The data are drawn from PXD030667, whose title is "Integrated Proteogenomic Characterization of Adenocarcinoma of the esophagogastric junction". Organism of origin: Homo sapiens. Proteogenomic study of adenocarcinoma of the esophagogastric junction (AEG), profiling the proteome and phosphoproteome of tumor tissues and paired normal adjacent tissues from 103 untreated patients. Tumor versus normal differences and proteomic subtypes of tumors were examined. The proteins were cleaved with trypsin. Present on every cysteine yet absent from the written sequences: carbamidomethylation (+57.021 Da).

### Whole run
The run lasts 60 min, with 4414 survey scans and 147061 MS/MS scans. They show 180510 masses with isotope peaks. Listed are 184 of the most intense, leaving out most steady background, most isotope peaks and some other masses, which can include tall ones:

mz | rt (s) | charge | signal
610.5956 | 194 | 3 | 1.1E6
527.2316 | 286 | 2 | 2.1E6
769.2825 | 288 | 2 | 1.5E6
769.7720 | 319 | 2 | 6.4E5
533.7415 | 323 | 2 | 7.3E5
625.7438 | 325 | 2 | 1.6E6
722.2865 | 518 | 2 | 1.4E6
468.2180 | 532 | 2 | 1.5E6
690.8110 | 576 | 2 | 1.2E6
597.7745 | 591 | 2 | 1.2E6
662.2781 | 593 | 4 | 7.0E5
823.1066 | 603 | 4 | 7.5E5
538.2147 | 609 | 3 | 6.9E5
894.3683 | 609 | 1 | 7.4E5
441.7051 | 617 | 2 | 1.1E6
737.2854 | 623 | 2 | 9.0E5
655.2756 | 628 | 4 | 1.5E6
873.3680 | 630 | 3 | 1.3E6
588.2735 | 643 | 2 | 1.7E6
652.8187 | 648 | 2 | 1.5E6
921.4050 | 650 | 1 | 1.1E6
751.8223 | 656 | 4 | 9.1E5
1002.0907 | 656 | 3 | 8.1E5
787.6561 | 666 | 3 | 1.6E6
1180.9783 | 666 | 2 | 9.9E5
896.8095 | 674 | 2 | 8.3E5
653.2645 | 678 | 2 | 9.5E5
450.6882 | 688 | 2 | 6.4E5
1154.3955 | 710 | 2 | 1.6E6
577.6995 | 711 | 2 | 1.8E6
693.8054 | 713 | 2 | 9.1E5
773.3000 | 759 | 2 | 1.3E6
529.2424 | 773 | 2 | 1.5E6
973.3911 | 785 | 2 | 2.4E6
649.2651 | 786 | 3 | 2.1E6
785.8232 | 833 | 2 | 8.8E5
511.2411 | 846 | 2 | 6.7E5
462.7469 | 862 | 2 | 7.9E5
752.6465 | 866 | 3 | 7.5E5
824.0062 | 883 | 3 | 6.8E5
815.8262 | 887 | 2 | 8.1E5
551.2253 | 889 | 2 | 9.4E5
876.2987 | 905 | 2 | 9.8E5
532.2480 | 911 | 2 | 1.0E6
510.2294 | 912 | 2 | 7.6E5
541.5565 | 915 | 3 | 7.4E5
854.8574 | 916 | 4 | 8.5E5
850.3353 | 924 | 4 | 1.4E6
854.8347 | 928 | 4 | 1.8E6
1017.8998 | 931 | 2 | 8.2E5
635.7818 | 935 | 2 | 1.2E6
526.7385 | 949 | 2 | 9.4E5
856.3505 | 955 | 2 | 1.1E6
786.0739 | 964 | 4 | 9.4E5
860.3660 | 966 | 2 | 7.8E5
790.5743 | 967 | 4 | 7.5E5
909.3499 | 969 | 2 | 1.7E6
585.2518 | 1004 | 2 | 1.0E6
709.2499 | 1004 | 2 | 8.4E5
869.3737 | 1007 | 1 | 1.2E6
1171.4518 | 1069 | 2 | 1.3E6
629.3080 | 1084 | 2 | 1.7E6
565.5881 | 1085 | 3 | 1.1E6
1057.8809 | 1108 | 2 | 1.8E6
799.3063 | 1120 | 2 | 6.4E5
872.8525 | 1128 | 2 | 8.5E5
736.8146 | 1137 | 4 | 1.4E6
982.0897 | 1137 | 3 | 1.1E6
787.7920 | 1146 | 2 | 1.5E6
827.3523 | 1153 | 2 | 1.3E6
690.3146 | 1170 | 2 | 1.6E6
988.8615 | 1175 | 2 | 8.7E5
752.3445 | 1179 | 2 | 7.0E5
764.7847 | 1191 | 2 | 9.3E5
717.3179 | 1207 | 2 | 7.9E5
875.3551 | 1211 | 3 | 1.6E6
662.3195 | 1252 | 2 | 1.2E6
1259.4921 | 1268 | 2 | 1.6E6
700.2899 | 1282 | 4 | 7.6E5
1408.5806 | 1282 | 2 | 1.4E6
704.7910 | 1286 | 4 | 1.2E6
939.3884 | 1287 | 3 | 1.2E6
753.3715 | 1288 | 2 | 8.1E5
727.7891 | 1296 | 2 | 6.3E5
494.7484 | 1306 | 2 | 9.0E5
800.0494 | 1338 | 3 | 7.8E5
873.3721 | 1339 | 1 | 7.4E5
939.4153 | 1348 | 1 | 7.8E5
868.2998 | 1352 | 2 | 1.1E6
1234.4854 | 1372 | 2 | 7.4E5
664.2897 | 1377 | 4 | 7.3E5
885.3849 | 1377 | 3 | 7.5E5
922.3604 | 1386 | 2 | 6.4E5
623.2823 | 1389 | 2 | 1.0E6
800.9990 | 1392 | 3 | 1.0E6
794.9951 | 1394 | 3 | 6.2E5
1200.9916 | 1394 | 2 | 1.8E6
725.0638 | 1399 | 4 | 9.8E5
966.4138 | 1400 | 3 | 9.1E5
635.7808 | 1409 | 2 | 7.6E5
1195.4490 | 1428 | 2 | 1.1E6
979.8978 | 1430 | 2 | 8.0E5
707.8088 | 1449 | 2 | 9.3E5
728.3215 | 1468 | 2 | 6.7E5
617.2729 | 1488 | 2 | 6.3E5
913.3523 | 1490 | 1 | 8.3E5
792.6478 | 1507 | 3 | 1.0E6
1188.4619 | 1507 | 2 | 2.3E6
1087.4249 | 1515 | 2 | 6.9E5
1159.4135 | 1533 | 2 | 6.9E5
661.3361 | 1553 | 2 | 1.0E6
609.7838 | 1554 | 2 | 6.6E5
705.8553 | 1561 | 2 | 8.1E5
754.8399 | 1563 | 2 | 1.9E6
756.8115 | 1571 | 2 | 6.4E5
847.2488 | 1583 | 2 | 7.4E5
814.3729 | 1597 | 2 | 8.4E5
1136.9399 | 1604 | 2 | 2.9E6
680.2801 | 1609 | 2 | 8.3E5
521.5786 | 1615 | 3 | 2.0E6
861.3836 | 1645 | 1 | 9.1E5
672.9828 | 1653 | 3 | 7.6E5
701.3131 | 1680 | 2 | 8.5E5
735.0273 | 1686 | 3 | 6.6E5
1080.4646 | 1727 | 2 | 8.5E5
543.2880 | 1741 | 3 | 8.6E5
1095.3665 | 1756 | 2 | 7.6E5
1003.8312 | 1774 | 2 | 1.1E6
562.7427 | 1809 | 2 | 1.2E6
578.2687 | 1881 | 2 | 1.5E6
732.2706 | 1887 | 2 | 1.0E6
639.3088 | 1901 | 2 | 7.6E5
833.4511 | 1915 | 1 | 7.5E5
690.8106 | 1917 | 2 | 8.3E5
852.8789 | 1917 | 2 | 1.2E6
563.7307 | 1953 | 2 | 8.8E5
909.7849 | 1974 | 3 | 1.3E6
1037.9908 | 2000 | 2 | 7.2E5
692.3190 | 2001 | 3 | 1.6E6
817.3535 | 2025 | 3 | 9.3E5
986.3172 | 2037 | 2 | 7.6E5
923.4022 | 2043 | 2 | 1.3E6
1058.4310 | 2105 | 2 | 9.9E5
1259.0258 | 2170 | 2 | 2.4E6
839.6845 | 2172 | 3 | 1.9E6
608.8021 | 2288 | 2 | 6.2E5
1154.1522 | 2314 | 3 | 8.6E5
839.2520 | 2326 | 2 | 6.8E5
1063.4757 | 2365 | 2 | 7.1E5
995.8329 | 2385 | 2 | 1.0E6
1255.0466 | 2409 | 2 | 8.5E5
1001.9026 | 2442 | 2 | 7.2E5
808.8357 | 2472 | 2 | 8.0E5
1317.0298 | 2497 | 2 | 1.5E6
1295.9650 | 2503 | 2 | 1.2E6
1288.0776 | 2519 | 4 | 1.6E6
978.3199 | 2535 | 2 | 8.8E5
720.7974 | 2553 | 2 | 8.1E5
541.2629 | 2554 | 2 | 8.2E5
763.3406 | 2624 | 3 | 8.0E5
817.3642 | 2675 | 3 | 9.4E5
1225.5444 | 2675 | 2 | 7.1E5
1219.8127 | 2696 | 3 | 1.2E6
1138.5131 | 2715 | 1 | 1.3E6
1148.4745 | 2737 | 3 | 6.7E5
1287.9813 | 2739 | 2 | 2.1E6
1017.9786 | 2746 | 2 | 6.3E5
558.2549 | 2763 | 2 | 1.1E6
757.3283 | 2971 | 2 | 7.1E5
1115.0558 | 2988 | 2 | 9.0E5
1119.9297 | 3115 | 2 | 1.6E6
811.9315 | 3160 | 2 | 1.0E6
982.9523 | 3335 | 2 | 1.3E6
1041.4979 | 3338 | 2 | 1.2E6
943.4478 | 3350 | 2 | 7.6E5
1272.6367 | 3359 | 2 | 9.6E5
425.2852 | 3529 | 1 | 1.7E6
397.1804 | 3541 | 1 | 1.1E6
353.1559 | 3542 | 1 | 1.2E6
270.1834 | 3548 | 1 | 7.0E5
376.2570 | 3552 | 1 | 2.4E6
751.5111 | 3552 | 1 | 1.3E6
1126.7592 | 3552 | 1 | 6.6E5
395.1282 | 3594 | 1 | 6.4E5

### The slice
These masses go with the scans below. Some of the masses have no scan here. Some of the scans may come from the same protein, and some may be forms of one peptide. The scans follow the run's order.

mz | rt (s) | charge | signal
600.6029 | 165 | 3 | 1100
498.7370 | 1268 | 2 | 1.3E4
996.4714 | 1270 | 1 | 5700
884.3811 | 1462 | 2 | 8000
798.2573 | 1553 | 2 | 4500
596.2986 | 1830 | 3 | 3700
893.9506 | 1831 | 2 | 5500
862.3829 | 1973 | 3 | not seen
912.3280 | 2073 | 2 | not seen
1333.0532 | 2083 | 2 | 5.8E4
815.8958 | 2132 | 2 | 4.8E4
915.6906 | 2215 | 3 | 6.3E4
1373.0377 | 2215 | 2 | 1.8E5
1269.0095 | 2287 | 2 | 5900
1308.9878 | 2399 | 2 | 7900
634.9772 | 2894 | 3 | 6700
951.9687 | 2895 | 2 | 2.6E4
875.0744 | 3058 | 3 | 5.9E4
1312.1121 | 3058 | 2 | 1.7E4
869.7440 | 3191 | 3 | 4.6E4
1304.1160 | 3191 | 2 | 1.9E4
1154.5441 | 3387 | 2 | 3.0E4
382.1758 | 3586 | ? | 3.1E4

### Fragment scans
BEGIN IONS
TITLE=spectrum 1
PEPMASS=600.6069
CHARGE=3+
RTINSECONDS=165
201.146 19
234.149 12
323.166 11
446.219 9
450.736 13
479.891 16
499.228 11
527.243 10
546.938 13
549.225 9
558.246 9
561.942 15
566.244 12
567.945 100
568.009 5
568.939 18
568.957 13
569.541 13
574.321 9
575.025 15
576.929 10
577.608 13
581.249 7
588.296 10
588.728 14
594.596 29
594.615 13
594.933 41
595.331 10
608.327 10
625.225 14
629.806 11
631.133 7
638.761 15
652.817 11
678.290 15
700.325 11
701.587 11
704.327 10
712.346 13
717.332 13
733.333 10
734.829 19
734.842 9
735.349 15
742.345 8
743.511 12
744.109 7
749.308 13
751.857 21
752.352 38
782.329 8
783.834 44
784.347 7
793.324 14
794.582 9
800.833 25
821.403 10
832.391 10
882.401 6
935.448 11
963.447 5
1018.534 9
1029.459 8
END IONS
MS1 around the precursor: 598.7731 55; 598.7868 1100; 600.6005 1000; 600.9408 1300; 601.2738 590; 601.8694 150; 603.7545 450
Peptide matches: {"AKS(+79.97)EENTKEEKPDSK": "99%"}
From: Putative protein FAM10A4 (ST13P4, Q8IZP2) (or a close relative)
What each peak is:
| m/z | ion |
|---|---|
| 234.149 | y2 |
| 446.219 | y4 |
| 527.243 | b5-H3PO4 |
| 549.225 | b9(2+) |
| 567.945 | p-H3PO4(3+) |
| 574.321 | y5 |
| 576.929 | y14(3+) |
| 588.296 | y10(2+) |
| 594.596 | p-H2O(3+) |
| 594.933 | p-NH3(3+) |
| 625.225 | b5 |
| 652.817 | y11(2+) |
| 717.332 | y12(2+) |
| 734.842 | b13-H3PO4(2+) |
| 735.349 | b13-H3PO4(2+)+i |
| 742.345 | b7-H3PO4 |
| 751.857 | y13-H3PO4(2+) |
| 752.352 | y13-H3PO4(2+)+i |
| 783.834 | b13(2+) |
| 800.833 | y13(2+) |
| 832.391 | y7 |

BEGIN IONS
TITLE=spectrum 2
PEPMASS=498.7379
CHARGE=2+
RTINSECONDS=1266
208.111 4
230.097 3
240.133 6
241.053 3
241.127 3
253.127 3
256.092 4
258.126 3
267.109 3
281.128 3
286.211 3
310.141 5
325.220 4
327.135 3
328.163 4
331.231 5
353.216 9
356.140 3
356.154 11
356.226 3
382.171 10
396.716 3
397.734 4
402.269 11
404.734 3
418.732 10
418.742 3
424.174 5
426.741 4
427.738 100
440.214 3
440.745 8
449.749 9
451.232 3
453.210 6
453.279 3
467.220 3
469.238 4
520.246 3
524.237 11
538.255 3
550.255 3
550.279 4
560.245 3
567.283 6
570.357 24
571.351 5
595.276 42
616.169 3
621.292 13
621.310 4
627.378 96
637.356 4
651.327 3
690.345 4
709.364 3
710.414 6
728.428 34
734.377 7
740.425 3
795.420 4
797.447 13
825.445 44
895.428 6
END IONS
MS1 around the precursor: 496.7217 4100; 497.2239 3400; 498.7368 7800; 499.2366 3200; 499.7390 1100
Peptide matches: {"TS(+79.97)TGAPAAIK": "85%", "T(+79.97)STGAPAAIK": "10%"}
The peaks do not settle the modification site.
From: Macrophage-capping protein (CAPG, P40121)
What each peak is (best match):
| m/z | ion |
|---|---|
| 240.133 | int. APA |
| 331.231 | y3 |
| 353.216 | int. PAAI |
| 402.269 | y4 |
| 449.749 | p-H3PO4(2+) |
| 570.357 | y6 |
| 627.378 | y7 |
| 710.414 | y8-H2O |
| 728.428 | y8 |
| 797.447 | y9-H3PO4 |
| 895.428 | y9 |

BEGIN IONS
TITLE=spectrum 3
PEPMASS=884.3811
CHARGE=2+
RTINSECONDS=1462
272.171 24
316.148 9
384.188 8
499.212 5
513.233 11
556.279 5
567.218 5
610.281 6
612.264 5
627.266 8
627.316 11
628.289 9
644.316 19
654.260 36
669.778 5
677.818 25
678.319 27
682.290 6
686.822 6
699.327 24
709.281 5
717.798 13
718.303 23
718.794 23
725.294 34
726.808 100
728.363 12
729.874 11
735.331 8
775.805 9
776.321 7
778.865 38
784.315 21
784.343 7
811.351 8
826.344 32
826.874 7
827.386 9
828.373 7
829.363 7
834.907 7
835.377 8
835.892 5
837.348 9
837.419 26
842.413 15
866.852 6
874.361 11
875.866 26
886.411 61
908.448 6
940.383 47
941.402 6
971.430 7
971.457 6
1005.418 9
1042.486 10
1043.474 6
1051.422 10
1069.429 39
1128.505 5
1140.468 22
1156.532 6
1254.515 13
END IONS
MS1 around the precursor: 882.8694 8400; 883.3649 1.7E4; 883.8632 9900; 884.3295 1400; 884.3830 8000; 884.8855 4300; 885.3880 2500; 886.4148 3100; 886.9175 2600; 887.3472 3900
Peptide matches: {"SLDPTNAENTASQS(+79.97)PR": "98%"}
From: Death domain-associated protein 6 (DAXX, Q9UER7)
What each peak is:
| m/z | ion |
|---|---|
| 272.171 | y2 |
| 316.148 | b3 |
| 384.188 | int. PTNA |
| 513.233 | int. PTNAE |
| 556.279 | y5-H3PO4 |
| 567.218 | y4 |
| 610.281 | b6-H2O |
| 627.316 | y6-H3PO4 |
| 628.289 | b6 |
| 654.260 | y5 |
| 669.778 | y12-NH3(2+) |
| 677.818 | y13-H3PO4(2+) |
| 678.319 | y13-H3PO4(2+)+i |
| 699.327 | b7 |
| 717.798 | y13-H2O(2+) |
| 718.303 | y13-NH3(2+) |
| 725.294 | y6 |
| 726.808 | y13(2+) |
| 728.363 | y7-H3PO4 |
| 735.331 | y14-H3PO4(2+) |
| 775.805 | y14-NH3(2+) |
| 784.315 | y14(2+) |
| 811.351 | b8-NH3 |
| 826.344 | y7 |
| 828.373 | b8 |
| 835.377 | p-H3PO4(2+) |
| 842.413 | y8-H3PO4 |
| 875.866 | p-NH3(2+) |
| 940.383 | y8 |
| 971.457 | y9-H3PO4 |
| 1042.486 | y10-H3PO4 |
| 1043.474 | b10 |
| 1051.422 | y9-H2O |
| 1069.429 | y9 |
| 1140.468 | y10 |
| 1156.532 | y11-H3PO4 |
| 1254.515 | y11 |

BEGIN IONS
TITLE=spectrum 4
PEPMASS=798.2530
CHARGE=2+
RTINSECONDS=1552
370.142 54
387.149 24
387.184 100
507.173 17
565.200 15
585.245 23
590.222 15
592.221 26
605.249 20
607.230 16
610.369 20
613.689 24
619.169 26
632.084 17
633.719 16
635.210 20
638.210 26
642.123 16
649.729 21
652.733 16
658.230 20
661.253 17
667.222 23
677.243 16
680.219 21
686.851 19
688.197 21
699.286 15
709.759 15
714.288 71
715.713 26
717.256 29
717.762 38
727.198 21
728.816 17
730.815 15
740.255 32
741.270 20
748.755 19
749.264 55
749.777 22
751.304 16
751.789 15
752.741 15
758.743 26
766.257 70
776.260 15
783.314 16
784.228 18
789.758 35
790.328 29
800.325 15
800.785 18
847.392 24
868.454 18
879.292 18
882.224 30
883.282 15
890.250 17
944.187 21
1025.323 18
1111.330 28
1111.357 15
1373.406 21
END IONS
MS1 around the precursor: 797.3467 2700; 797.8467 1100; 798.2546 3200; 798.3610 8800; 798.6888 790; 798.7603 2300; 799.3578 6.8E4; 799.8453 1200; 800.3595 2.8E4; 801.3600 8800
Peptide matches: {"S(+79.97)QEES(+79.97)PEEDTER": "40%", "SQEES(+79.97)PEEDT(+79.97)ER": "15%", "S(+79.97)QEESPEEDT(+79.97)ER": "5%", "something else": "40%"}
The peaks do not settle the modification site.
From: Histone-lysine N-methyltransferase PRDM9 (PRDM9, Q9NQV7), if the peptide is right
What each peak is (best match):
| m/z | ion |
|---|---|
| 749.264 | p-H3PO4(2+) |
| 789.758 | p-NH3(2+) |

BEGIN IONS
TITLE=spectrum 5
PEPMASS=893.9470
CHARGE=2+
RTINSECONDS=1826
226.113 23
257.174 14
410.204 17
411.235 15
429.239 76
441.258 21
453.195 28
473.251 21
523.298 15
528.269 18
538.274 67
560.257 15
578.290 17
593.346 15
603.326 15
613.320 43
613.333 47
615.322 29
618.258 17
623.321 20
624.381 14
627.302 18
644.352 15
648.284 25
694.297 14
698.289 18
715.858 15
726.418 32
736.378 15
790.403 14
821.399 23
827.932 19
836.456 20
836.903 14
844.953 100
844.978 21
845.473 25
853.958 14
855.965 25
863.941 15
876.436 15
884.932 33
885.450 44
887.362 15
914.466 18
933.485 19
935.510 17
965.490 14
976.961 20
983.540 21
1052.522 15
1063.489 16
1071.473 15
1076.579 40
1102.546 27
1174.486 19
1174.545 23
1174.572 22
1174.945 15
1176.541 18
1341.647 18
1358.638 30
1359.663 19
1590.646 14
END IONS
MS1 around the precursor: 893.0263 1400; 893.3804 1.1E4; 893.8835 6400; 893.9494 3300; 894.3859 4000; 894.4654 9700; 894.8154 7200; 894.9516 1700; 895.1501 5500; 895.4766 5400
Peptide matches: {"RGAPSS(+79.97)PATGVLPSPQGK": "65%", "RGAPS(+79.97)SPATGVLPSPQGK": "25%"}
The peaks do not settle the modification site.
From: Nucleoporin NUP188 (NUP188, Q5SRE5)
What each peak is (best match):
| m/z | ion |
|---|---|
| 257.174 | a3 |
| 410.204 | int. PSPQ |
| 411.235 | y4-H2O |
| 429.239 | y4 |
| 453.195 | b9(2+) |
| 538.274 | b6-H3PO4 |
| 613.333 | y6 |
| 627.302 | b13-H2O(2+) |
| 726.418 | y7 |
| 844.953 | p-H3PO4(2+) |
| 884.932 | p-H2O(2+) |
| 885.450 | p-NH3(2+) |
| 887.362 | b9-H2O |
| 983.540 | y10 |
| 1076.579 | b12-H3PO4 |
| 1174.572 | b12 |
| 1358.638 | b14 |

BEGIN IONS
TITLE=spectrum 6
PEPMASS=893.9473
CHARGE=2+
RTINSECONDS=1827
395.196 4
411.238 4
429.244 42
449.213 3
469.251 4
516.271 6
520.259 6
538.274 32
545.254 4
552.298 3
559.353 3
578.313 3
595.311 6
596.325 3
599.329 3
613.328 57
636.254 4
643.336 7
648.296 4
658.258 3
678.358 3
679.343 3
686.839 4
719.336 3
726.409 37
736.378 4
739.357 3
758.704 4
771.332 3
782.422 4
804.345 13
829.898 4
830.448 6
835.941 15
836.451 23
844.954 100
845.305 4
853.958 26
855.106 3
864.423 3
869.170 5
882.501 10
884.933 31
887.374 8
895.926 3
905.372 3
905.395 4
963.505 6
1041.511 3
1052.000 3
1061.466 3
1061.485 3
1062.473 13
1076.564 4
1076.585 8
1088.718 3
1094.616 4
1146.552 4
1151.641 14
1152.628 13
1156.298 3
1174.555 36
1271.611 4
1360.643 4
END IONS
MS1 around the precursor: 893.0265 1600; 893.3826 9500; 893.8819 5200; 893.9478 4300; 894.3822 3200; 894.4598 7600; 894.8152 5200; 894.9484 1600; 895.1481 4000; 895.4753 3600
Peptide matches: {"RGAPSS(+79.97)PATGVLPSPQGK": "95%"}
From: Nucleoporin NUP188 (NUP188, Q5SRE5)
What each peak is:
| m/z | ion |
|---|---|
| 429.244 | y4 |
| 469.251 | b5 |
| 516.271 | y5 |
| 538.274 | b6-H3PO4 |
| 595.311 | y6-H2O |
| 613.328 | y6 |
| 636.254 | b6 |
| 719.336 | b15-H2O(2+) |
| 726.409 | y7 |
| 804.345 | b8 |
| 844.954 | p-H3PO4(2+) |
| 864.423 | b10-H3PO4 |
| 882.501 | y9 |
| 884.933 | p-H2O(2+) |
| 887.374 | b9-H2O |
| 905.395 | b9 |
| 963.505 | b11-H3PO4 |
| 1061.485 | b11 |
| 1076.585 | b12-H3PO4 |
| 1151.641 | y12 |
| 1174.555 | b12 |
| 1271.611 | b13 |

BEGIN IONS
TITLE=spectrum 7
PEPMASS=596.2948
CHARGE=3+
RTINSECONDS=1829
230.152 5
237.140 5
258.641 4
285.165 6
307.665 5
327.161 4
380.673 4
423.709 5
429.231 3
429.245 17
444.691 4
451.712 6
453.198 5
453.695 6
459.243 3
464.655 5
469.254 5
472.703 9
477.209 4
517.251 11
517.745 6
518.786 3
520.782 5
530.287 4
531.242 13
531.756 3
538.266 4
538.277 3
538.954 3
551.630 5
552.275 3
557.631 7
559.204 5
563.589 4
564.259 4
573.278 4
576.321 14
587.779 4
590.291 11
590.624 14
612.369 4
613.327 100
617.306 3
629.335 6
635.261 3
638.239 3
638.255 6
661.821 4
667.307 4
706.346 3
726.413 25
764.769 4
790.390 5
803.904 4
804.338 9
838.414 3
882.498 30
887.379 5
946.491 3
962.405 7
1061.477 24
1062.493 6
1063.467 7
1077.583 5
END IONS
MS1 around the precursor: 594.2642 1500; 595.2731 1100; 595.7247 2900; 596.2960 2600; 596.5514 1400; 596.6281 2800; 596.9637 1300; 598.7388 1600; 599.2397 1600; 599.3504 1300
The same neutral mass as scan 6, at another charge and at about the same time. Recurring here: that scan's b5, b8, b11, y4, y6, y7 and y9.
Peptide matches: {"RGAPSS(+79.97)PATGVLPSPQGK": "95%"}
From: Nucleoporin NUP188 (NUP188, Q5SRE5)
What each peak is:
| m/z | ion |
|---|---|
| 258.641 | y5(2+) |
| 285.165 | b3 |
| 429.245 | y4 |
| 453.198 | b9(2+) |
| 469.254 | b5 |
| 472.703 | b10-H2O(2+) |
| 518.786 | y11-H2O(2+) |
| 531.242 | b11(2+) |
| 538.277 | b6-H3PO4 |
| 576.321 | y12(2+) |
| 587.779 | b12(2+) |
| 590.291 | p-H2O(3+) |
| 590.624 | p-NH3(3+) |
| 613.327 | y6 |
| 726.413 | y7 |
| 804.338 | b8 |
| 882.498 | y9 |
| 887.379 | b9-H2O |
| 962.405 | b10 |
| 1061.477 | b11 |

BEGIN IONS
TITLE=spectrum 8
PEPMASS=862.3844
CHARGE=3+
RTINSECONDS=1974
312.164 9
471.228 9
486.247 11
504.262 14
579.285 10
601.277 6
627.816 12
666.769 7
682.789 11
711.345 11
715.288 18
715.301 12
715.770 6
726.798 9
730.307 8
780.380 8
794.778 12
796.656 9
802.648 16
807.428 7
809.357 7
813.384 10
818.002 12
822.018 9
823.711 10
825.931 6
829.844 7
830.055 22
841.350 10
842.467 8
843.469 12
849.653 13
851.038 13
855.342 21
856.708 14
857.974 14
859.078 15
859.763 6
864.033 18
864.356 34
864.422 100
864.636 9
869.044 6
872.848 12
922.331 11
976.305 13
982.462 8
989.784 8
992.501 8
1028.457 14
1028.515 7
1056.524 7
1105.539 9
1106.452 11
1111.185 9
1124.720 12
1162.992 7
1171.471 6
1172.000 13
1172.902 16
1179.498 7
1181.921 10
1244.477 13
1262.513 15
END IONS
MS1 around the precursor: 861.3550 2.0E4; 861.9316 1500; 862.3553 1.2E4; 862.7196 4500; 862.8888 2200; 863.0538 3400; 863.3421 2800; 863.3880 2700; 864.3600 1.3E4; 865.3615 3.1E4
Peptide matches: {"KVEEDLKADEPSSEES(+79.97)DLEIDK": "65%", "KVEEDLKADEPSS(+79.97)EESDLEIDK": "15%", "KVEEDLKADEPS(+79.97)SEESDLEIDK": "10%"}
The peaks do not settle the modification site.
From: Putative protein FAM10A4 (ST13P4, Q8IZP2) (or a close relative)
What each peak is (best match):
| m/z | ion |
|---|---|
| 486.247 | b4 |
| 504.262 | y4 |
| 579.285 | b10(2+) |
| 601.277 | b5 |
| 627.816 | b11(2+) |
| 730.307 | y13-H3PO4(2+) |
| 842.467 | b7 |
| 856.708 | p-NH3(3+) |
| 1028.515 | b9 |
| 1106.452 | y19-NH3(2+) |
| 1179.498 | y20(2+) |
| 1244.477 | y10 |

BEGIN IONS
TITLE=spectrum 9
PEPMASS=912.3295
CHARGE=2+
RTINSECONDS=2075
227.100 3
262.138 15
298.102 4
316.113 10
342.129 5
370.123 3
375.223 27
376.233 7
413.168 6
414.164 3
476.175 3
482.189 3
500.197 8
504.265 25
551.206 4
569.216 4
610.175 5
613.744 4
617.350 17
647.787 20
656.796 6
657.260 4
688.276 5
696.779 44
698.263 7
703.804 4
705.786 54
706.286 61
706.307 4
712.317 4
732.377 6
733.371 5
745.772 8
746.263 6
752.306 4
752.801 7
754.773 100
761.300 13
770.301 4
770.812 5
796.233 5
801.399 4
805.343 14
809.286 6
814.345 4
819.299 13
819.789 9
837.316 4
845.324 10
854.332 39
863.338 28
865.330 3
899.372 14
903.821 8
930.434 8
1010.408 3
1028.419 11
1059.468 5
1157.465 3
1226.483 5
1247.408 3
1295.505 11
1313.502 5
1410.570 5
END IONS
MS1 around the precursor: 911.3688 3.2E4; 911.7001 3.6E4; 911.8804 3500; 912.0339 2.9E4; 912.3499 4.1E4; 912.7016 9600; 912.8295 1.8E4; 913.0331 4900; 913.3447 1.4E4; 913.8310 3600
Peptide matches: {"ADEPSS(+79.97)EES(+79.97)DLEIDK": "95%"}
From: Putative protein FAM10A4 (ST13P4, Q8IZP2) (or a close relative)
What each peak is:
| m/z | ion |
|---|---|
| 262.138 | y2 |
| 298.102 | b3-H2O |
| 316.113 | b3 |
| 342.129 | int. DEP |
| 375.223 | y3 |
| 413.168 | b4 |
| 482.189 | b5-H2O |
| 500.197 | b5 |
| 504.265 | y4 |
| 569.216 | b6-H3PO4 |
| 610.175 | int. PSS(+79.97)EE |
| 613.744 | y10-H3PO4(2+) |
| 617.350 | y5 |
| 657.260 | y11-H3PO4(2+) |
| 698.263 | b7-H3PO4 |
| 705.786 | y12-H3PO4(2+) |
| 706.286 | y12-H3PO4(2+)+i |
| 732.377 | y6 |
| 745.772 | y12-H2O(2+) |
| 746.263 | y12-NH3(2+) |
| 754.773 | y12(2+) |
| 770.301 | y13-H3PO4(2+) |
| 796.233 | b7 |
| 801.399 | y7-H3PO4 |
| 819.299 | y13(2+) |
| 863.338 | p-H3PO4(2+) |
| 899.372 | y7 |
| 903.821 | p-NH3(2+) |
| 930.434 | y8-H3PO4 |
| 1010.408 | y8-H2O |
| 1028.419 | y8 |
| 1059.468 | y9-H3PO4 |
| 1157.465 | y9 |
| 1226.483 | y10-H3PO4 |
| 1313.502 | y11-H3PO4 |
| 1410.570 | y12-H3PO4 |

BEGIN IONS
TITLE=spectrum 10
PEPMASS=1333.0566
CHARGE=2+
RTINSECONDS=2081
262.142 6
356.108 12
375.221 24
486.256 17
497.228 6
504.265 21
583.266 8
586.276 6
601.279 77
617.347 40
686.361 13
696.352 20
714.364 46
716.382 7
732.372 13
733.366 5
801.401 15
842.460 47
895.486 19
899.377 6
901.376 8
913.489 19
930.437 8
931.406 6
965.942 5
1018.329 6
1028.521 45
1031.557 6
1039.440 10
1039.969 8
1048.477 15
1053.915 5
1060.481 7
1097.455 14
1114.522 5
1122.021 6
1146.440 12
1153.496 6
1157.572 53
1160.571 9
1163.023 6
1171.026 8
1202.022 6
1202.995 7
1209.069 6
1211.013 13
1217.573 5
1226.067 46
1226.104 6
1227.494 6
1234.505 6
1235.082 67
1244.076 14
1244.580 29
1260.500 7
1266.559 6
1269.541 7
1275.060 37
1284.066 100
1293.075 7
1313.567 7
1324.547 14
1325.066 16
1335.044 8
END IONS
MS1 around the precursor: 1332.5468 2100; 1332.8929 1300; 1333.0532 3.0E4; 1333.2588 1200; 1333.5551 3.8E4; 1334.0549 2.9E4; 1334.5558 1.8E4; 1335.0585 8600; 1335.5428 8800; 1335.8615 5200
Relative to scan 9, this peptide measures about 841.45 Da heavier. Shared peaks include scan 9's y2, y3, y4, y5, y6 and y7. Shifted by that mass: that scan's b3 to 1157.572 (b10 here).
Peptide matches: {"KVEEDLKADEPS(+79.97)SEES(+79.97)DLEIDK": "65%", "KVEEDLKADEPSS(+79.97)EES(+79.97)DLEIDK": "30%"}
The peaks do not settle the modification site.
From: Putative protein FAM10A4 (ST13P4, Q8IZP2) (or a close relative)
What each peak is (best match):
| m/z | ion |
|---|---|
| 262.142 | y2 |
| 375.221 | y3 |
| 486.256 | b4 |
| 504.265 | y4 |
| 583.266 | b5-H2O |
| 601.279 | b5 |
| 617.347 | y5 |
| 696.352 | b6-H2O |
| 714.364 | b6 |
| 732.372 | y6 |
| 801.401 | y7-H3PO4 |
| 842.460 | b7 |
| 895.486 | b8-H2O |
| 899.377 | y7 |
| 913.489 | b8 |
| 930.437 | y8-H3PO4 |
| 1028.521 | b9 |
| 1146.440 | y19-NH3(2+) |
| 1153.496 | b20-H3PO4(2+) |
| 1157.572 | b10 |
| 1211.013 | b21-H3PO4(2+) |
| 1260.500 | y21-NH3(2+) |
| 1284.066 | p-H3PO4(2+) |
| 1324.547 | p-NH3(2+) |

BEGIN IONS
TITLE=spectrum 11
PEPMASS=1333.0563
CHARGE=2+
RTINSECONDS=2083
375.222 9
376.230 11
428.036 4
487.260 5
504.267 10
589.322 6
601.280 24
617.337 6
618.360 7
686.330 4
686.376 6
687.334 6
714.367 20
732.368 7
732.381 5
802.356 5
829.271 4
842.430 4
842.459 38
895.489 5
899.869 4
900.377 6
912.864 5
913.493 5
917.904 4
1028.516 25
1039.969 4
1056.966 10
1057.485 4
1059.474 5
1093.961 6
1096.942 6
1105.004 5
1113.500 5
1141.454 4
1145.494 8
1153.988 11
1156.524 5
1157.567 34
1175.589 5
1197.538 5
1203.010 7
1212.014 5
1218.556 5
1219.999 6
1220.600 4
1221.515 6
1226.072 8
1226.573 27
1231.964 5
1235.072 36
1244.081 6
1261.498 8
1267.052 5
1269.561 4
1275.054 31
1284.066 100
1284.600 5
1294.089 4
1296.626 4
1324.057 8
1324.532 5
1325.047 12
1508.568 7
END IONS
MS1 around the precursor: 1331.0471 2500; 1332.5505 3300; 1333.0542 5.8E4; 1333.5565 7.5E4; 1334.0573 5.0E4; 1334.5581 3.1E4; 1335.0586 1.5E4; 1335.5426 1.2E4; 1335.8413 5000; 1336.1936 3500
Peptide matches: {"KVEEDLKADEPSS(+79.97)EES(+79.97)DLEIDK": "40%", "KVEEDLKADEPS(+79.97)SEES(+79.97)DLEIDK": "40%", "KVEEDLKADEPS(+79.97)S(+79.97)EESDLEIDK": "20%"}
The peaks do not settle the modification site.
From: Putative protein FAM10A4 (ST13P4, Q8IZP2) (or a close relative)
What each peak is (best match):
| m/z | ion |
|---|---|
| 375.222 | y3 |
| 504.267 | y4 |
| 601.280 | b5 |
| 714.367 | b6 |
| 732.381 | y6 |
| 842.459 | b7 |
| 895.489 | b8-H2O |
| 913.493 | b8 |
| 1028.516 | b9 |
| 1059.474 | y9-H3PO4 |
| 1096.942 | b19-H3PO4(2+) |
| 1157.567 | b10 |
| 1219.999 | y21-H3PO4(2+) |
| 1284.066 | p-H3PO4(2+) |
| 1324.057 | p-H2O(2+) |
| 1324.532 | p-NH3(2+) |
| 1508.568 | y12 |

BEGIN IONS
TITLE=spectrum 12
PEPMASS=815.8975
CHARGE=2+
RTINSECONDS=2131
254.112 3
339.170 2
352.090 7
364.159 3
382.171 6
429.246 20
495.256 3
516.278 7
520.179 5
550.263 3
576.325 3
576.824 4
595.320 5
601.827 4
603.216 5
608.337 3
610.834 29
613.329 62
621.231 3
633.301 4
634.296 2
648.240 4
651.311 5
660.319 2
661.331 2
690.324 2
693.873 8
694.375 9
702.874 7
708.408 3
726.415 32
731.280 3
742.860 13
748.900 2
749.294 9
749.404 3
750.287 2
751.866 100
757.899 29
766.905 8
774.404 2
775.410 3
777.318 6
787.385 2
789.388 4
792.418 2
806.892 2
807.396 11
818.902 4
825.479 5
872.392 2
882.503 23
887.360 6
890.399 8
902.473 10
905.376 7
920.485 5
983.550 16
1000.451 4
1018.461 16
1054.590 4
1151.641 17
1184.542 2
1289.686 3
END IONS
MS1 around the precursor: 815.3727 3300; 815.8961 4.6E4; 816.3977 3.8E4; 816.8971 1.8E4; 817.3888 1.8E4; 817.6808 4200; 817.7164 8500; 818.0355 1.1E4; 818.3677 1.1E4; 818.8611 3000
Relative to scan 7, this peptide measures about 156.08 Da lighter. Shared peaks include that scan's y4, y6, y7, y9 and y12(2+). Shifted by that mass: that scan's b11 to 905.376 (b10 here).
Peptide matches: {"GAPSS(+79.97)PATGVLPSPQGK": "95%"}
From: Nucleoporin NUP188 (NUP188, Q5SRE5)
What each peak is:
| m/z | ion |
|---|---|
| 352.090 | int. PSS(+79.97) |
| 382.171 | b5-H3PO4 |
| 429.246 | y4 |
| 516.278 | y5 |
| 520.179 | int. PSS(+79.97)PA |
| 550.263 | b7-H3PO4 |
| 576.325 | y12(2+) |
| 595.320 | y6-H2O |
| 610.834 | y13-H3PO4(2+) |
| 613.329 | y6 |
| 621.231 | int. PSS(+79.97)PAT |
| 648.240 | b7 |
| 651.311 | b8-H3PO4 |
| 702.874 | y15-H3PO4(2+) |
| 708.408 | y7-H2O |
| 726.415 | y7 |
| 731.280 | b8-H2O |
| 742.860 | y15-H2O(2+) |
| 751.866 | y15(2+) |
| 766.905 | p-H3PO4(2+) |
| 787.385 | y16(2+) |
| 806.892 | p-H2O(2+) |
| 825.479 | y8 |
| 882.503 | y9 |
| 887.360 | b10-H2O |
| 905.376 | b10 |
| 920.485 | b11-H3PO4 |
| 983.550 | y10 |
| 1000.451 | b11-H2O |
| 1018.461 | b11 |
| 1054.590 | y11 |
| 1151.641 | y12 |
| 1184.542 | b13-H2O |

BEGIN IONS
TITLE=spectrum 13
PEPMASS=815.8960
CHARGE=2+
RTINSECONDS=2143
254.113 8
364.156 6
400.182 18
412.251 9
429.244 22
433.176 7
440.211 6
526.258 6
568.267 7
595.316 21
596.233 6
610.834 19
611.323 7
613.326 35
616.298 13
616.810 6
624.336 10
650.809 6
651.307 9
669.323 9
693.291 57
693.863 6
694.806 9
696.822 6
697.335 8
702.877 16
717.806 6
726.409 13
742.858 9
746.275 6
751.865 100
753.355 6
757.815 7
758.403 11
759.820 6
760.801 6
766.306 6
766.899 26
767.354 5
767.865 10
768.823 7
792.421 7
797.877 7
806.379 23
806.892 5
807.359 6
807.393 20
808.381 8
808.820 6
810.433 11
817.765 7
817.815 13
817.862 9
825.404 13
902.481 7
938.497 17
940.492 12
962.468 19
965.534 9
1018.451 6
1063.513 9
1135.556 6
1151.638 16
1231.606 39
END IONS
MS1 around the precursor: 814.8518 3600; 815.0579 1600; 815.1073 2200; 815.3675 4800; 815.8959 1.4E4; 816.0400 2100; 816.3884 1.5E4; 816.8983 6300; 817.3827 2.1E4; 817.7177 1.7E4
Peptide matches: {"GAPSSPATGVLPS(+79.97)PQGK": "99%"}
From: Nucleoporin NUP188 (NUP188, Q5SRE5)
What each peak is:
| m/z | ion |
|---|---|
| 400.182 | b5 |
| 429.244 | y4 |
| 440.211 | int. PSSPA |
| 568.267 | b7 |
| 595.316 | y6-H3PO4 |
| 596.233 | y5 |
| 610.834 | y13-H3PO4(2+) |
| 616.298 | y12(2+) |
| 650.809 | y13-H2O(2+) |
| 651.307 | b8-H2O |
| 669.323 | b8 |
| 693.291 | y6 |
| 702.877 | y15-H3PO4(2+) |
| 742.858 | y15-H2O(2+) |
| 751.865 | y15(2+) |
| 766.899 | p-H3PO4(2+) |
| 806.379 | y7 |
| 806.892 | p-H2O(2+) |
| 807.393 | p-NH3(2+) |
| 825.404 | b10 |
| 938.497 | b11 |
| 962.468 | y9 |
| 965.534 | y10-H3PO4 |
| 1063.513 | y10 |
| 1231.606 | y12 |

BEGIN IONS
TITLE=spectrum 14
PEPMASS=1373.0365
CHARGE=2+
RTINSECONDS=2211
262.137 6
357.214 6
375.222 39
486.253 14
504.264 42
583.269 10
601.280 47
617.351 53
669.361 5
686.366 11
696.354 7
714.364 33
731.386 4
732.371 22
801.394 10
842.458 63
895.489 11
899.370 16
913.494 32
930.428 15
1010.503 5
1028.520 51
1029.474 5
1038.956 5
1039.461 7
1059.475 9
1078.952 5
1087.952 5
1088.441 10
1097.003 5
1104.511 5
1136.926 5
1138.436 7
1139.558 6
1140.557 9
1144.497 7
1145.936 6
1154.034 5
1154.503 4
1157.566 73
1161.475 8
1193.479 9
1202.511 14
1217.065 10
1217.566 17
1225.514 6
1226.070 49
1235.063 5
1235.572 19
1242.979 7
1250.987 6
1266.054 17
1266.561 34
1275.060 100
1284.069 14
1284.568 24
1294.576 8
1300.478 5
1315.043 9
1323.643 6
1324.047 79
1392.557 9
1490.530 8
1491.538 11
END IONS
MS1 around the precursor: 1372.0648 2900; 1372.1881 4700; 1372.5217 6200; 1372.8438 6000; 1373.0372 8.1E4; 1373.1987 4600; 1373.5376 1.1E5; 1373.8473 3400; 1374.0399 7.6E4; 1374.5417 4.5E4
Compared with scan 9, the neutral mass is about 921.41 Da heavier. Recurring here: that scan's y2, y3, y4, y5, y6 and y7.
Peptide matches: {"KVEEDLKADEPS(+79.97)S(+79.97)EES(+79.97)DLEIDK": "98%"}
From: Putative protein FAM10A4 (ST13P4, Q8IZP2) (or a close relative)
What each peak is:
| m/z | ion |
|---|---|
| 262.137 | y2 |
| 357.214 | b3 |
| 375.222 | y3 |
| 486.253 | b4 |
| 504.264 | y4 |
| 583.269 | b5-H2O |
| 601.280 | b5 |
| 617.351 | y5 |
| 686.366 | a6 |
| 696.354 | b6-H2O |
| 714.364 | b6 |
| 732.371 | y6 |
| 801.394 | y7-H3PO4 |
| 842.458 | b7 |
| 895.489 | b8-H2O |
| 899.370 | y7 |
| 913.494 | b8 |
| 930.428 | y8-H3PO4 |
| 1010.503 | b9-H2O |
| 1028.520 | b9 |
| 1059.475 | y9-H3PO4 |
| 1136.926 | b19-H3PO4(2+) |
| 1139.558 | b10-H2O |
| 1145.936 | y19-H3PO4(2+) |
| 1157.566 | b10 |
| 1193.479 | b20-H3PO4(2+) |
| 1250.987 | b21-H3PO4(2+) |
| 1300.478 | y21-NH3(2+) |
| 1323.643 | b12-H3PO4 |
| 1324.047 | p-H3PO4(2+) |
| 1490.530 | y12-H3PO4 |
| 1491.538 | y12-H3PO4+i |

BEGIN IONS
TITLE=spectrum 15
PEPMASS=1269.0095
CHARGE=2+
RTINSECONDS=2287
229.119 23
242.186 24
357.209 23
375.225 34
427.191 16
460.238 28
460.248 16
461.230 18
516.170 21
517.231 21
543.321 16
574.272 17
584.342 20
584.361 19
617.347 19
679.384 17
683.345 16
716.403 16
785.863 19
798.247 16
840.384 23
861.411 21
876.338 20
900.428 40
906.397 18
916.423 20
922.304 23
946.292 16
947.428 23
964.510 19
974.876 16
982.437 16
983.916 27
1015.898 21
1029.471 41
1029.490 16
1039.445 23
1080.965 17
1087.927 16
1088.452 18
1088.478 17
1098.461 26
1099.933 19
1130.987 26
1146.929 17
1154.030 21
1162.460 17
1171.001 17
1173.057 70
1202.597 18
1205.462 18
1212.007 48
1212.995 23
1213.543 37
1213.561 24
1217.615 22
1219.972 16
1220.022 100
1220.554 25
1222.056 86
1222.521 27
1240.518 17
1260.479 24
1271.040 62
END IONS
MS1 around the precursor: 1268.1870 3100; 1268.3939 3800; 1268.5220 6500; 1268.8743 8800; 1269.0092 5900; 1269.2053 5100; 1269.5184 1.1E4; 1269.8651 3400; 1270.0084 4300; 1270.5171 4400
Relative to scan 9, this peptide measures about 713.36 Da heavier. The peaks in common include scan 9's y3 and y5. Shifted by that mass: that scan's b3 to 1029.471 (b9 here), b5 to 1213.561 (b11 here).
Peptide matches: {"VEEDLKADEPSS(+79.97)EES(+79.97)DLEIDK": "55%", "VEEDLKADEPS(+79.97)SEES(+79.97)DLEIDK": "25%", "VEEDLKADEPS(+79.97)S(+79.97)EESDLEIDK": "10%"}
The peaks do not settle the modification site.
From: Putative protein FAM10A4 (ST13P4, Q8IZP2) (or a close relative)
What each peak is (best match):
| m/z | ion |
|---|---|
| 229.119 | b2 |
| 357.209 | y3-H2O |
| 375.225 | y3 |
| 617.347 | y5 |
| 900.428 | b8 |
| 983.916 | y17-H3PO4(2+) |
| 1029.471 | b9 |
| 1213.561 | b11 |
| 1220.022 | p-H3PO4(2+) |
| 1260.479 | p-NH3(2+) |

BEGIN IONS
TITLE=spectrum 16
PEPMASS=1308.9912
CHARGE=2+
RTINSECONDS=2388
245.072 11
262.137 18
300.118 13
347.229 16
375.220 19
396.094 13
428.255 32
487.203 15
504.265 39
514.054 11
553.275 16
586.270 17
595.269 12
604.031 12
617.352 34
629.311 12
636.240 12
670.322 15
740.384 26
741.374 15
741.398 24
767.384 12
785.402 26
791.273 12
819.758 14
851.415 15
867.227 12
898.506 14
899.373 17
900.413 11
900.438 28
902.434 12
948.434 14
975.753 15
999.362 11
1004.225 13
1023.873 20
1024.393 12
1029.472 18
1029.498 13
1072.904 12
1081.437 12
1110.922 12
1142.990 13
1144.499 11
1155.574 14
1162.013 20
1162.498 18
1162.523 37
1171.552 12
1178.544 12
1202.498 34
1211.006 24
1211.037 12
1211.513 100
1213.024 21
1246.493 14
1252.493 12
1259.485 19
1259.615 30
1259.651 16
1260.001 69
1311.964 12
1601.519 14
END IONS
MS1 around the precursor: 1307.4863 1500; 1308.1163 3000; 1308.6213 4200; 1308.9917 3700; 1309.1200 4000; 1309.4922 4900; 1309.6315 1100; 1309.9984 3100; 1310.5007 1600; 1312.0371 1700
Relative to scan 14, the neutral mass is about 128.09 Da lighter. The peaks in common include scan 14's y2, y3, y4, y5 and y7. Shifted by that mass: that scan's b6 to 586.270 (b5 here), b8 to 785.402 (b7 here), b9 to 900.438 (b8 here), b10 to 1029.472 (b9 here).
Peptide matches: {"VEEDLKADEPS(+79.97)S(+79.97)EES(+79.97)DLEIDK": "90%"}
From: Putative protein FAM10A4 (ST13P4, Q8IZP2) (or a close relative)
What each peak is:
| m/z | ion |
|---|---|
| 262.137 | y2 |
| 375.220 | y3 |
| 487.203 | int. EEDL |
| 504.265 | y4 |
| 586.270 | b5 |
| 617.352 | y5 |
| 767.384 | b7-H2O |
| 785.402 | b7 |
| 899.373 | y7 |
| 900.438 | b8 |
| 1029.472 | b9 |
| 1072.904 | y17(2+) |
| 1081.437 | y18-H3PO4(2+) |
| 1260.001 | p-H3PO4(2+) |

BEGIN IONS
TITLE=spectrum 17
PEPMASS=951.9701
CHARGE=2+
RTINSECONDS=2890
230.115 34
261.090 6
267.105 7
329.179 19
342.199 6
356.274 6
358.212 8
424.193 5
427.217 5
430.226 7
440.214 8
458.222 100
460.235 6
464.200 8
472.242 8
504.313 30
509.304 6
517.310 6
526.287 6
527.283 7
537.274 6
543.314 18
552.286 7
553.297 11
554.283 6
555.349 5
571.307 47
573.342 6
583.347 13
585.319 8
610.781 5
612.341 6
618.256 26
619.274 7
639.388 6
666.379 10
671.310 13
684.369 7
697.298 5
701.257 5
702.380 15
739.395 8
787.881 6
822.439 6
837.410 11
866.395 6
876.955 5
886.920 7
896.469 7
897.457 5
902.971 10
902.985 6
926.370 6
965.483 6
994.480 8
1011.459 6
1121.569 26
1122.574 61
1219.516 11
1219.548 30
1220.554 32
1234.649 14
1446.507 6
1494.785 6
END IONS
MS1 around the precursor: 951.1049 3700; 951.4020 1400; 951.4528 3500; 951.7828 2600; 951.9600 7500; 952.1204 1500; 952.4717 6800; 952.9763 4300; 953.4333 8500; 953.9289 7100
Peptide matches: {"TQVEILPQGHES(+79.97)PIFK": "99%"}
From: Macrophage-capping protein (CAPG, P40121)
What each peak is:
| m/z | ion |
|---|---|
| 230.115 | b2 |
| 267.105 | int. HE |
| 329.179 | b3 |
| 342.199 | int. VEI |
| 358.212 | int. PIF |
| 430.226 | a4 |
| 440.214 | b4-H2O |
| 458.222 | b4 |
| 504.313 | y4 |
| 543.314 | a5 |
| 552.286 | b10(2+) |
| 553.297 | b5-H2O |
| 554.283 | b5-NH3 |
| 571.307 | b5 |
| 573.342 | y5-H3PO4 |
| 666.379 | b6-H2O |
| 671.310 | y5 |
| 702.380 | y6-H3PO4 |
| 787.881 | y13(2+) |
| 837.410 | y14(2+) |
| 896.469 | y8-H3PO4 |
| 902.985 | p-H3PO4(2+) |
| 1121.569 | y10-H3PO4 |
| 1219.548 | y10 |
| 1220.554 | y10+i |
| 1234.649 | y11-H3PO4 |

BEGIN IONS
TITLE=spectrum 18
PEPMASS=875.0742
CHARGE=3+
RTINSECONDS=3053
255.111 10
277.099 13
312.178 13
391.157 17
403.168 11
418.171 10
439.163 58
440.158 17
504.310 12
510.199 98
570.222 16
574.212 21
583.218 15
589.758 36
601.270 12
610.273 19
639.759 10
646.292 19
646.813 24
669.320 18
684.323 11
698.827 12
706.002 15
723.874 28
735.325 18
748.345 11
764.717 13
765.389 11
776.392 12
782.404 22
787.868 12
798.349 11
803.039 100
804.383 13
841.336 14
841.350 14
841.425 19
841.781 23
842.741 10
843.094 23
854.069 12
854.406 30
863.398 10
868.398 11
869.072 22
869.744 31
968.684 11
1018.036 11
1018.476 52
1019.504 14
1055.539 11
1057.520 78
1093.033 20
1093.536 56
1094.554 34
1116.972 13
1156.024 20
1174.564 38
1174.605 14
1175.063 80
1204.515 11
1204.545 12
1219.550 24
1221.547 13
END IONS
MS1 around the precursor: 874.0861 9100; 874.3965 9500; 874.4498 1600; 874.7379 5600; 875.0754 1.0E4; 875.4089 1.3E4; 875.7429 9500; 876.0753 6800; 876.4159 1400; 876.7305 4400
Peptide matches: {"M(+15.99)QYAPNTQVEILPQGHES(+79.97)PIFK": "60%", "something else": "40%"}
From: Macrophage-capping protein (CAPG, P40121), if the peptide is right
What each peak is:
| m/z | ion |
|---|---|
| 439.163 | b3 |
| 504.310 | y4 |
| 510.199 | b4 |
| 601.270 | y10-H2O(2+) |
| 610.273 | y10(2+) |
| 669.320 | int. PNTQVE |
| 869.072 | p-H2O(3+) |
| 1057.520 | y18(2+) |
| 1093.033 | y19(2+) |
| 1174.564 | y20(2+) |
| 1175.063 | y20(2+)+i |
| 1219.550 | y10 |

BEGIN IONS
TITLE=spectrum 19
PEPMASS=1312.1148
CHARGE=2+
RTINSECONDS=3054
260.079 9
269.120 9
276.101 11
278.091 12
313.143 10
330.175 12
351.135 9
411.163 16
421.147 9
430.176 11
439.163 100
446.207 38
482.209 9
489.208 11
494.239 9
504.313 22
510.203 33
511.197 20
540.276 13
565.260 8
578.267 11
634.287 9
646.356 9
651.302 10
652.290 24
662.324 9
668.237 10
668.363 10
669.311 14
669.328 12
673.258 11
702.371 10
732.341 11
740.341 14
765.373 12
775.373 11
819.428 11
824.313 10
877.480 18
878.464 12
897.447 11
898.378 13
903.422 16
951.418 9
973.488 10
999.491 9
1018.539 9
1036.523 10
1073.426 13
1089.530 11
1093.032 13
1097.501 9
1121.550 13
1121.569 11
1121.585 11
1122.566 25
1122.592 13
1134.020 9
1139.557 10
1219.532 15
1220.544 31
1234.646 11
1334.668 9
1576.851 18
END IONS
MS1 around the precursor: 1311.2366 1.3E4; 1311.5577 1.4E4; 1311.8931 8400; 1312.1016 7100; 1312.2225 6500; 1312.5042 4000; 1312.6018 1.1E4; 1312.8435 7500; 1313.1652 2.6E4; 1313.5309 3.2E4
Peptide matches: {"M(+15.99)QYAPNTQVEILPQGHES(+79.97)PIFK": "90%"}
From: Macrophage-capping protein (CAPG, P40121)
What each peak is:
| m/z | ion |
|---|---|
| 276.101 | b2 |
| 411.163 | a3 |
| 421.147 | b3-H2O |
| 439.163 | b3 |
| 504.313 | y4 |
| 510.203 | b4 |
| 540.276 | int. PNTQV |
| 702.371 | y6-H3PO4 |
| 903.422 | b16-H2O(2+) |
| 1093.032 | y19(2+) |
| 1121.569 | y10-H3PO4 |
| 1219.532 | y10 |
| 1234.646 | y11-H3PO4 |

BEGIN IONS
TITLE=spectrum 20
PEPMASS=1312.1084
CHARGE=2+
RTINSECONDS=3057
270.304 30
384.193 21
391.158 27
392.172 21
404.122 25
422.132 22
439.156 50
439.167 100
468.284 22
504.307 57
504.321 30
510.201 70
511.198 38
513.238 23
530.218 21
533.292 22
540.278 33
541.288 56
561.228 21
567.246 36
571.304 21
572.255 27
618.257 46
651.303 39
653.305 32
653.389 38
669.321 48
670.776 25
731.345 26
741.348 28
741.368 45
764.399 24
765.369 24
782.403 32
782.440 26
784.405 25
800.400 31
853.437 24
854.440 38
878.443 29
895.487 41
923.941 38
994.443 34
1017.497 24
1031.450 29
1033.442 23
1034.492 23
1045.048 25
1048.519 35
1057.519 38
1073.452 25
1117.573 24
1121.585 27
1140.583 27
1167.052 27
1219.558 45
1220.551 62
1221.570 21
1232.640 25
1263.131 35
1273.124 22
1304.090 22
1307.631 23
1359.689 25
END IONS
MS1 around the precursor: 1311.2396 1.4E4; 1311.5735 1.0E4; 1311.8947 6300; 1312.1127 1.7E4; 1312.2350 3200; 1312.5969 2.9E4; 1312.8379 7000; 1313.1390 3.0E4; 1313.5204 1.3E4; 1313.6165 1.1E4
The same precursor as scan 19 and at about the same time. Shared peaks include scan 19's b3, b4, y4 and y10.
Peptide matches: {"M(+15.99)QYAPNTQVEILPQGHES(+79.97)PIFK": "60%", "something else": "40%"}
From: Macrophage-capping protein (CAPG, P40121), if the peptide is right
What each peak is:
| m/z | ion |
|---|---|
| 439.167 | b3 |
| 504.321 | y4 |
| 510.201 | b4 |
| 540.278 | int. PNTQV |
| 653.305 | y5-H2O |
| 669.321 | int. PNTQVE |
| 994.443 | y8 |
| 1048.519 | y18-H2O(2+) |
| 1057.519 | y18(2+) |
| 1121.585 | y10-H3PO4 |
| 1219.558 | y10 |
| 1220.551 | y10+i |
| 1263.131 | p-H3PO4(2+) |

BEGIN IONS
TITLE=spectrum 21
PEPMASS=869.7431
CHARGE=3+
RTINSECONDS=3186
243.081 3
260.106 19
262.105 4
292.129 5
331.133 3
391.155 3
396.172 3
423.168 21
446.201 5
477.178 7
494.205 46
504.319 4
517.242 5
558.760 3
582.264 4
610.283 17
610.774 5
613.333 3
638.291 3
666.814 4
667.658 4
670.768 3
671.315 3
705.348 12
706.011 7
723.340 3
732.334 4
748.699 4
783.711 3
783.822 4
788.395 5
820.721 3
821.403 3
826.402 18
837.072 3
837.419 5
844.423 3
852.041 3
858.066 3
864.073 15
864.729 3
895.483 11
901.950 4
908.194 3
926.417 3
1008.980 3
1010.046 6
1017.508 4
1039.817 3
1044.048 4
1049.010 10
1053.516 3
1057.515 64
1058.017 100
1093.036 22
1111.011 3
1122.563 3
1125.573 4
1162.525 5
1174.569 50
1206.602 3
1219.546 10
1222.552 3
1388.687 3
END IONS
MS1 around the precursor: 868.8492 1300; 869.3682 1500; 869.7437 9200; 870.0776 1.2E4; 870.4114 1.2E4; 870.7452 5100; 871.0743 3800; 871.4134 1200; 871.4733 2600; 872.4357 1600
Against scan 19, this peptide measures about 16.01 Da lighter. The peaks in common include scan 19's y4, y10 and y19(2+). Moved by the same mass: scan 19's b4 to 494.205.
Peptide matches: {"MQYAPNTQVEILPQGHES(+79.97)PIFK": "90%"}
From: Macrophage-capping protein (CAPG, P40121)
What each peak is:
| m/z | ion |
|---|---|
| 243.081 | b2-NH3 |
| 260.106 | b2 |
| 292.129 | int. QY |
| 423.168 | b3 |
| 446.201 | int. YAPN |
| 477.178 | b4-NH3 |
| 494.205 | b4 |
| 504.319 | y4 |
| 610.283 | y10(2+) |
| 666.814 | y11(2+) |
| 671.315 | y5 |
| 837.419 | y14(2+) |
| 864.073 | p-NH3(3+) |
| 1008.980 | y17(2+) |
| 1044.048 | y19-H3PO4(2+) |
| 1049.010 | y18-NH3(2+) |
| 1057.515 | y18(2+) |
| 1058.017 | y18(2+)+i |
| 1093.036 | y19(2+) |
| 1125.573 | y20-H3PO4(2+) |
| 1162.525 | b10 |
| 1174.569 | y20(2+) |
| 1219.546 | y10 |
| 1222.552 | b21-NH3(2+) |
| 1388.687 | b12 |

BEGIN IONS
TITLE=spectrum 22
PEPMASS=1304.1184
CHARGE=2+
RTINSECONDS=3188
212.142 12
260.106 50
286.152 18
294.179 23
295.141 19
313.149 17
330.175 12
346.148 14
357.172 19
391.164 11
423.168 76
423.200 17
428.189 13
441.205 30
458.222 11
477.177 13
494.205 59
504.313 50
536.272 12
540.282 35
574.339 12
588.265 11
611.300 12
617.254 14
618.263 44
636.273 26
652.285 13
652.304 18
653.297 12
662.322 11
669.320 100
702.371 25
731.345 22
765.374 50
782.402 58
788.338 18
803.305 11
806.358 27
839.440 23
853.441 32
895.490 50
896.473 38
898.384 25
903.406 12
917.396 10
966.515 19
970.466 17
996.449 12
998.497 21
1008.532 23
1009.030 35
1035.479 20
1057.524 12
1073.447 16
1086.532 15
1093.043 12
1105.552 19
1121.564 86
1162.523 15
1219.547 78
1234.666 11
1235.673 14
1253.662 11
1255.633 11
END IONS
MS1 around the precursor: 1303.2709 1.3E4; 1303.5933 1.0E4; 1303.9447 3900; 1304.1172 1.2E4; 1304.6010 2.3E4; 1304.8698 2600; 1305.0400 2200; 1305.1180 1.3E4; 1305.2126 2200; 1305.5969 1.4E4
The same neutral mass as scan 21, in a different charge state and at about the same time. Recurring here: scan 21's b2, b3, b4, b10, y4, y10, y18(2+) and y19(2+).
Peptide matches: {"MQYAPNTQVEILPQGHES(+79.97)PIFK": "99%"}
From: Macrophage-capping protein (CAPG, P40121)
What each peak is:
| m/z | ion |
|---|---|
| 260.106 | b2 |
| 294.179 | y2 |
| 295.141 | int. PNT-H2O |
| 313.149 | int. PNT |
| 423.168 | b3 |
| 441.205 | int. PNTQ |
| 458.222 | int. TQVE |
| 477.177 | b4-NH3 |
| 494.205 | b4 |
| 504.313 | y4 |
| 653.297 | y5-H2O |
| 669.320 | int. PNTQVE |
| 702.371 | y6-H3PO4 |
| 788.338 | b7-H2O |
| 806.358 | b7 |
| 839.440 | y7-H3PO4 |
| 896.473 | y8-H3PO4 |
| 917.396 | b8-NH3 |
| 1008.532 | y18-H3PO4(2+) |
| 1009.030 | y18-H3PO4(2+)+i |
| 1057.524 | y18(2+) |
| 1093.043 | y19(2+) |
| 1121.564 | y10-H3PO4 |
| 1162.523 | b10 |
| 1219.547 | y10 |
| 1234.666 | y11-H3PO4 |
| 1235.673 | y11-H3PO4+i |

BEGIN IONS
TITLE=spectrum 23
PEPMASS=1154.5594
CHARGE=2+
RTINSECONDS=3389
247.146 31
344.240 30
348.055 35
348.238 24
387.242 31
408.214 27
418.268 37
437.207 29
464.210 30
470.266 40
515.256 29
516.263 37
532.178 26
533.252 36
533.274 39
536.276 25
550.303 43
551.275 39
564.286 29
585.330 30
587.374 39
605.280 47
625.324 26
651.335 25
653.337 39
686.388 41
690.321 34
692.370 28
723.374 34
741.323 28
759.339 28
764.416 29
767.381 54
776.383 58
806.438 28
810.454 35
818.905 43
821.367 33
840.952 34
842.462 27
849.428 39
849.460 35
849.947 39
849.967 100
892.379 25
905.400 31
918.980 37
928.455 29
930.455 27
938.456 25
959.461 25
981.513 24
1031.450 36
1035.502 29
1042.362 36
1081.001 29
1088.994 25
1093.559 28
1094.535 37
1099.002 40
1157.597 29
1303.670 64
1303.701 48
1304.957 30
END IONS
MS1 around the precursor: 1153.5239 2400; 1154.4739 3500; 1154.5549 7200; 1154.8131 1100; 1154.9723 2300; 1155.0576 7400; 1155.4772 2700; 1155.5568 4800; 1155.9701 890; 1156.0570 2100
Peptide matches: {"DLQS(+79.97)SPPSLPLGFLGEGDAVTK": "30%", "DLQSS(+79.97)PPSLPLGFLGEGDAVTK": "30%", "something else": "40%"}
The peaks do not settle the modification site.
From: Transcription factor SOX-13 (SOX13, Q9UN79), if the peptide is right
What each peak is (best match):
| m/z | ion |
|---|---|
| 418.268 | y4 |
| 516.263 | y5-NH3 |
| 776.383 | y8 |
| 840.952 | y17-NH3(2+) |
| 849.460 | y17(2+) |
| 1093.559 | y11 |
| 1303.701 | y13 |

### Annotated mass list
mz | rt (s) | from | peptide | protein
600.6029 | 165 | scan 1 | AKS(+79.97)EENTKEEKPDSK | ST13P4 (or a close relative)
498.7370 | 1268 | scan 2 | TS(+79.97)TGAPAAIK (site uncertain) | CAPG
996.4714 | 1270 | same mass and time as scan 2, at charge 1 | TS(+79.97)TGAPAAIK (site uncertain) | CAPG
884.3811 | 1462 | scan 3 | SLDPTNAENTASQS(+79.97)PR | DAXX
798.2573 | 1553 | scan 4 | S(+79.97)QEES(+79.97)PEEDTER (only a guess) | PRDM9, if the peptide is right
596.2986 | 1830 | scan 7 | RGAPSS(+79.97)PATGVLPSPQGK | NUP188
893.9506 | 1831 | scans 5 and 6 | RGAPSS(+79.97)PATGVLPSPQGK | NUP188
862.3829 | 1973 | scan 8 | KVEEDLKADEPSSEES(+79.97)DLEIDK (site uncertain) | ST13P4 (or a close relative)
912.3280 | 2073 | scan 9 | ADEPSS(+79.97)EES(+79.97)DLEIDK | ST13P4 (or a close relative)
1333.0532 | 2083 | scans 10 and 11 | KVEEDLKADEPS(+79.97)SEES(+79.97)DLEIDK (site uncertain) | ST13P4 (or a close relative)
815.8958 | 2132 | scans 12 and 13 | GAPSSPATGVLPS(+79.97)PQGK | NUP188
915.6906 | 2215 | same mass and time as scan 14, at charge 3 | KVEEDLKADEPS(+79.97)S(+79.97)EES(+79.97)DLEIDK | ST13P4 (or a close relative)
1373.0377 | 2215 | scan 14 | KVEEDLKADEPS(+79.97)S(+79.97)EES(+79.97)DLEIDK | ST13P4 (or a close relative)
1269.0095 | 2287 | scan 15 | VEEDLKADEPSS(+79.97)EES(+79.97)DLEIDK (site uncertain) | ST13P4 (or a close relative)
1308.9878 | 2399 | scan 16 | VEEDLKADEPS(+79.97)S(+79.97)EES(+79.97)DLEIDK | ST13P4 (or a close relative)
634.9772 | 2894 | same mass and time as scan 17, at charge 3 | TQVEILPQGHES(+79.97)PIFK | CAPG
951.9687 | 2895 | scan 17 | TQVEILPQGHES(+79.97)PIFK | CAPG
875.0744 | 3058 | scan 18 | M(+15.99)QYAPNTQVEILPQGHES(+79.97)PIFK (uncertain) | CAPG, if the peptide is right
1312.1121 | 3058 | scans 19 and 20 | M(+15.99)QYAPNTQVEILPQGHES(+79.97)PIFK | CAPG
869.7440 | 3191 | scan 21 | MQYAPNTQVEILPQGHES(+79.97)PIFK | CAPG
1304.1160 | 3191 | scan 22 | MQYAPNTQVEILPQGHES(+79.97)PIFK | CAPG
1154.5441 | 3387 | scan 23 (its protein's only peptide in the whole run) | DLQS(+79.97)SPPSLPLGFLGEGDAVTK (only a guess) | SOX13, if the peptide is right (rests on one peptide)
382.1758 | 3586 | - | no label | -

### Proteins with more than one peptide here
- Scans 1, 8, 9, 10, 11, 14, 15 and 16: 4 peptides of Putative protein FAM10A4 (ST13P4, Q8IZP2). These scans cover residues 46-81 of its 240 residues. Each could also come from a close relative.
- Scans 2, 17, 19, 21 and 22: 3 peptides of Macrophage-capping protein (CAPG, P40121). These scans cover residues 128-137 and 320-341 of its 348 residues. Scans 18 and 20 may belong here too.
- Scans 5, 6, 7, 12 and 13: 2 peptides of Nucleoporin NUP188 (NUP188, Q5SRE5). These scans cover residues 1704-1721 of its 1749 residues.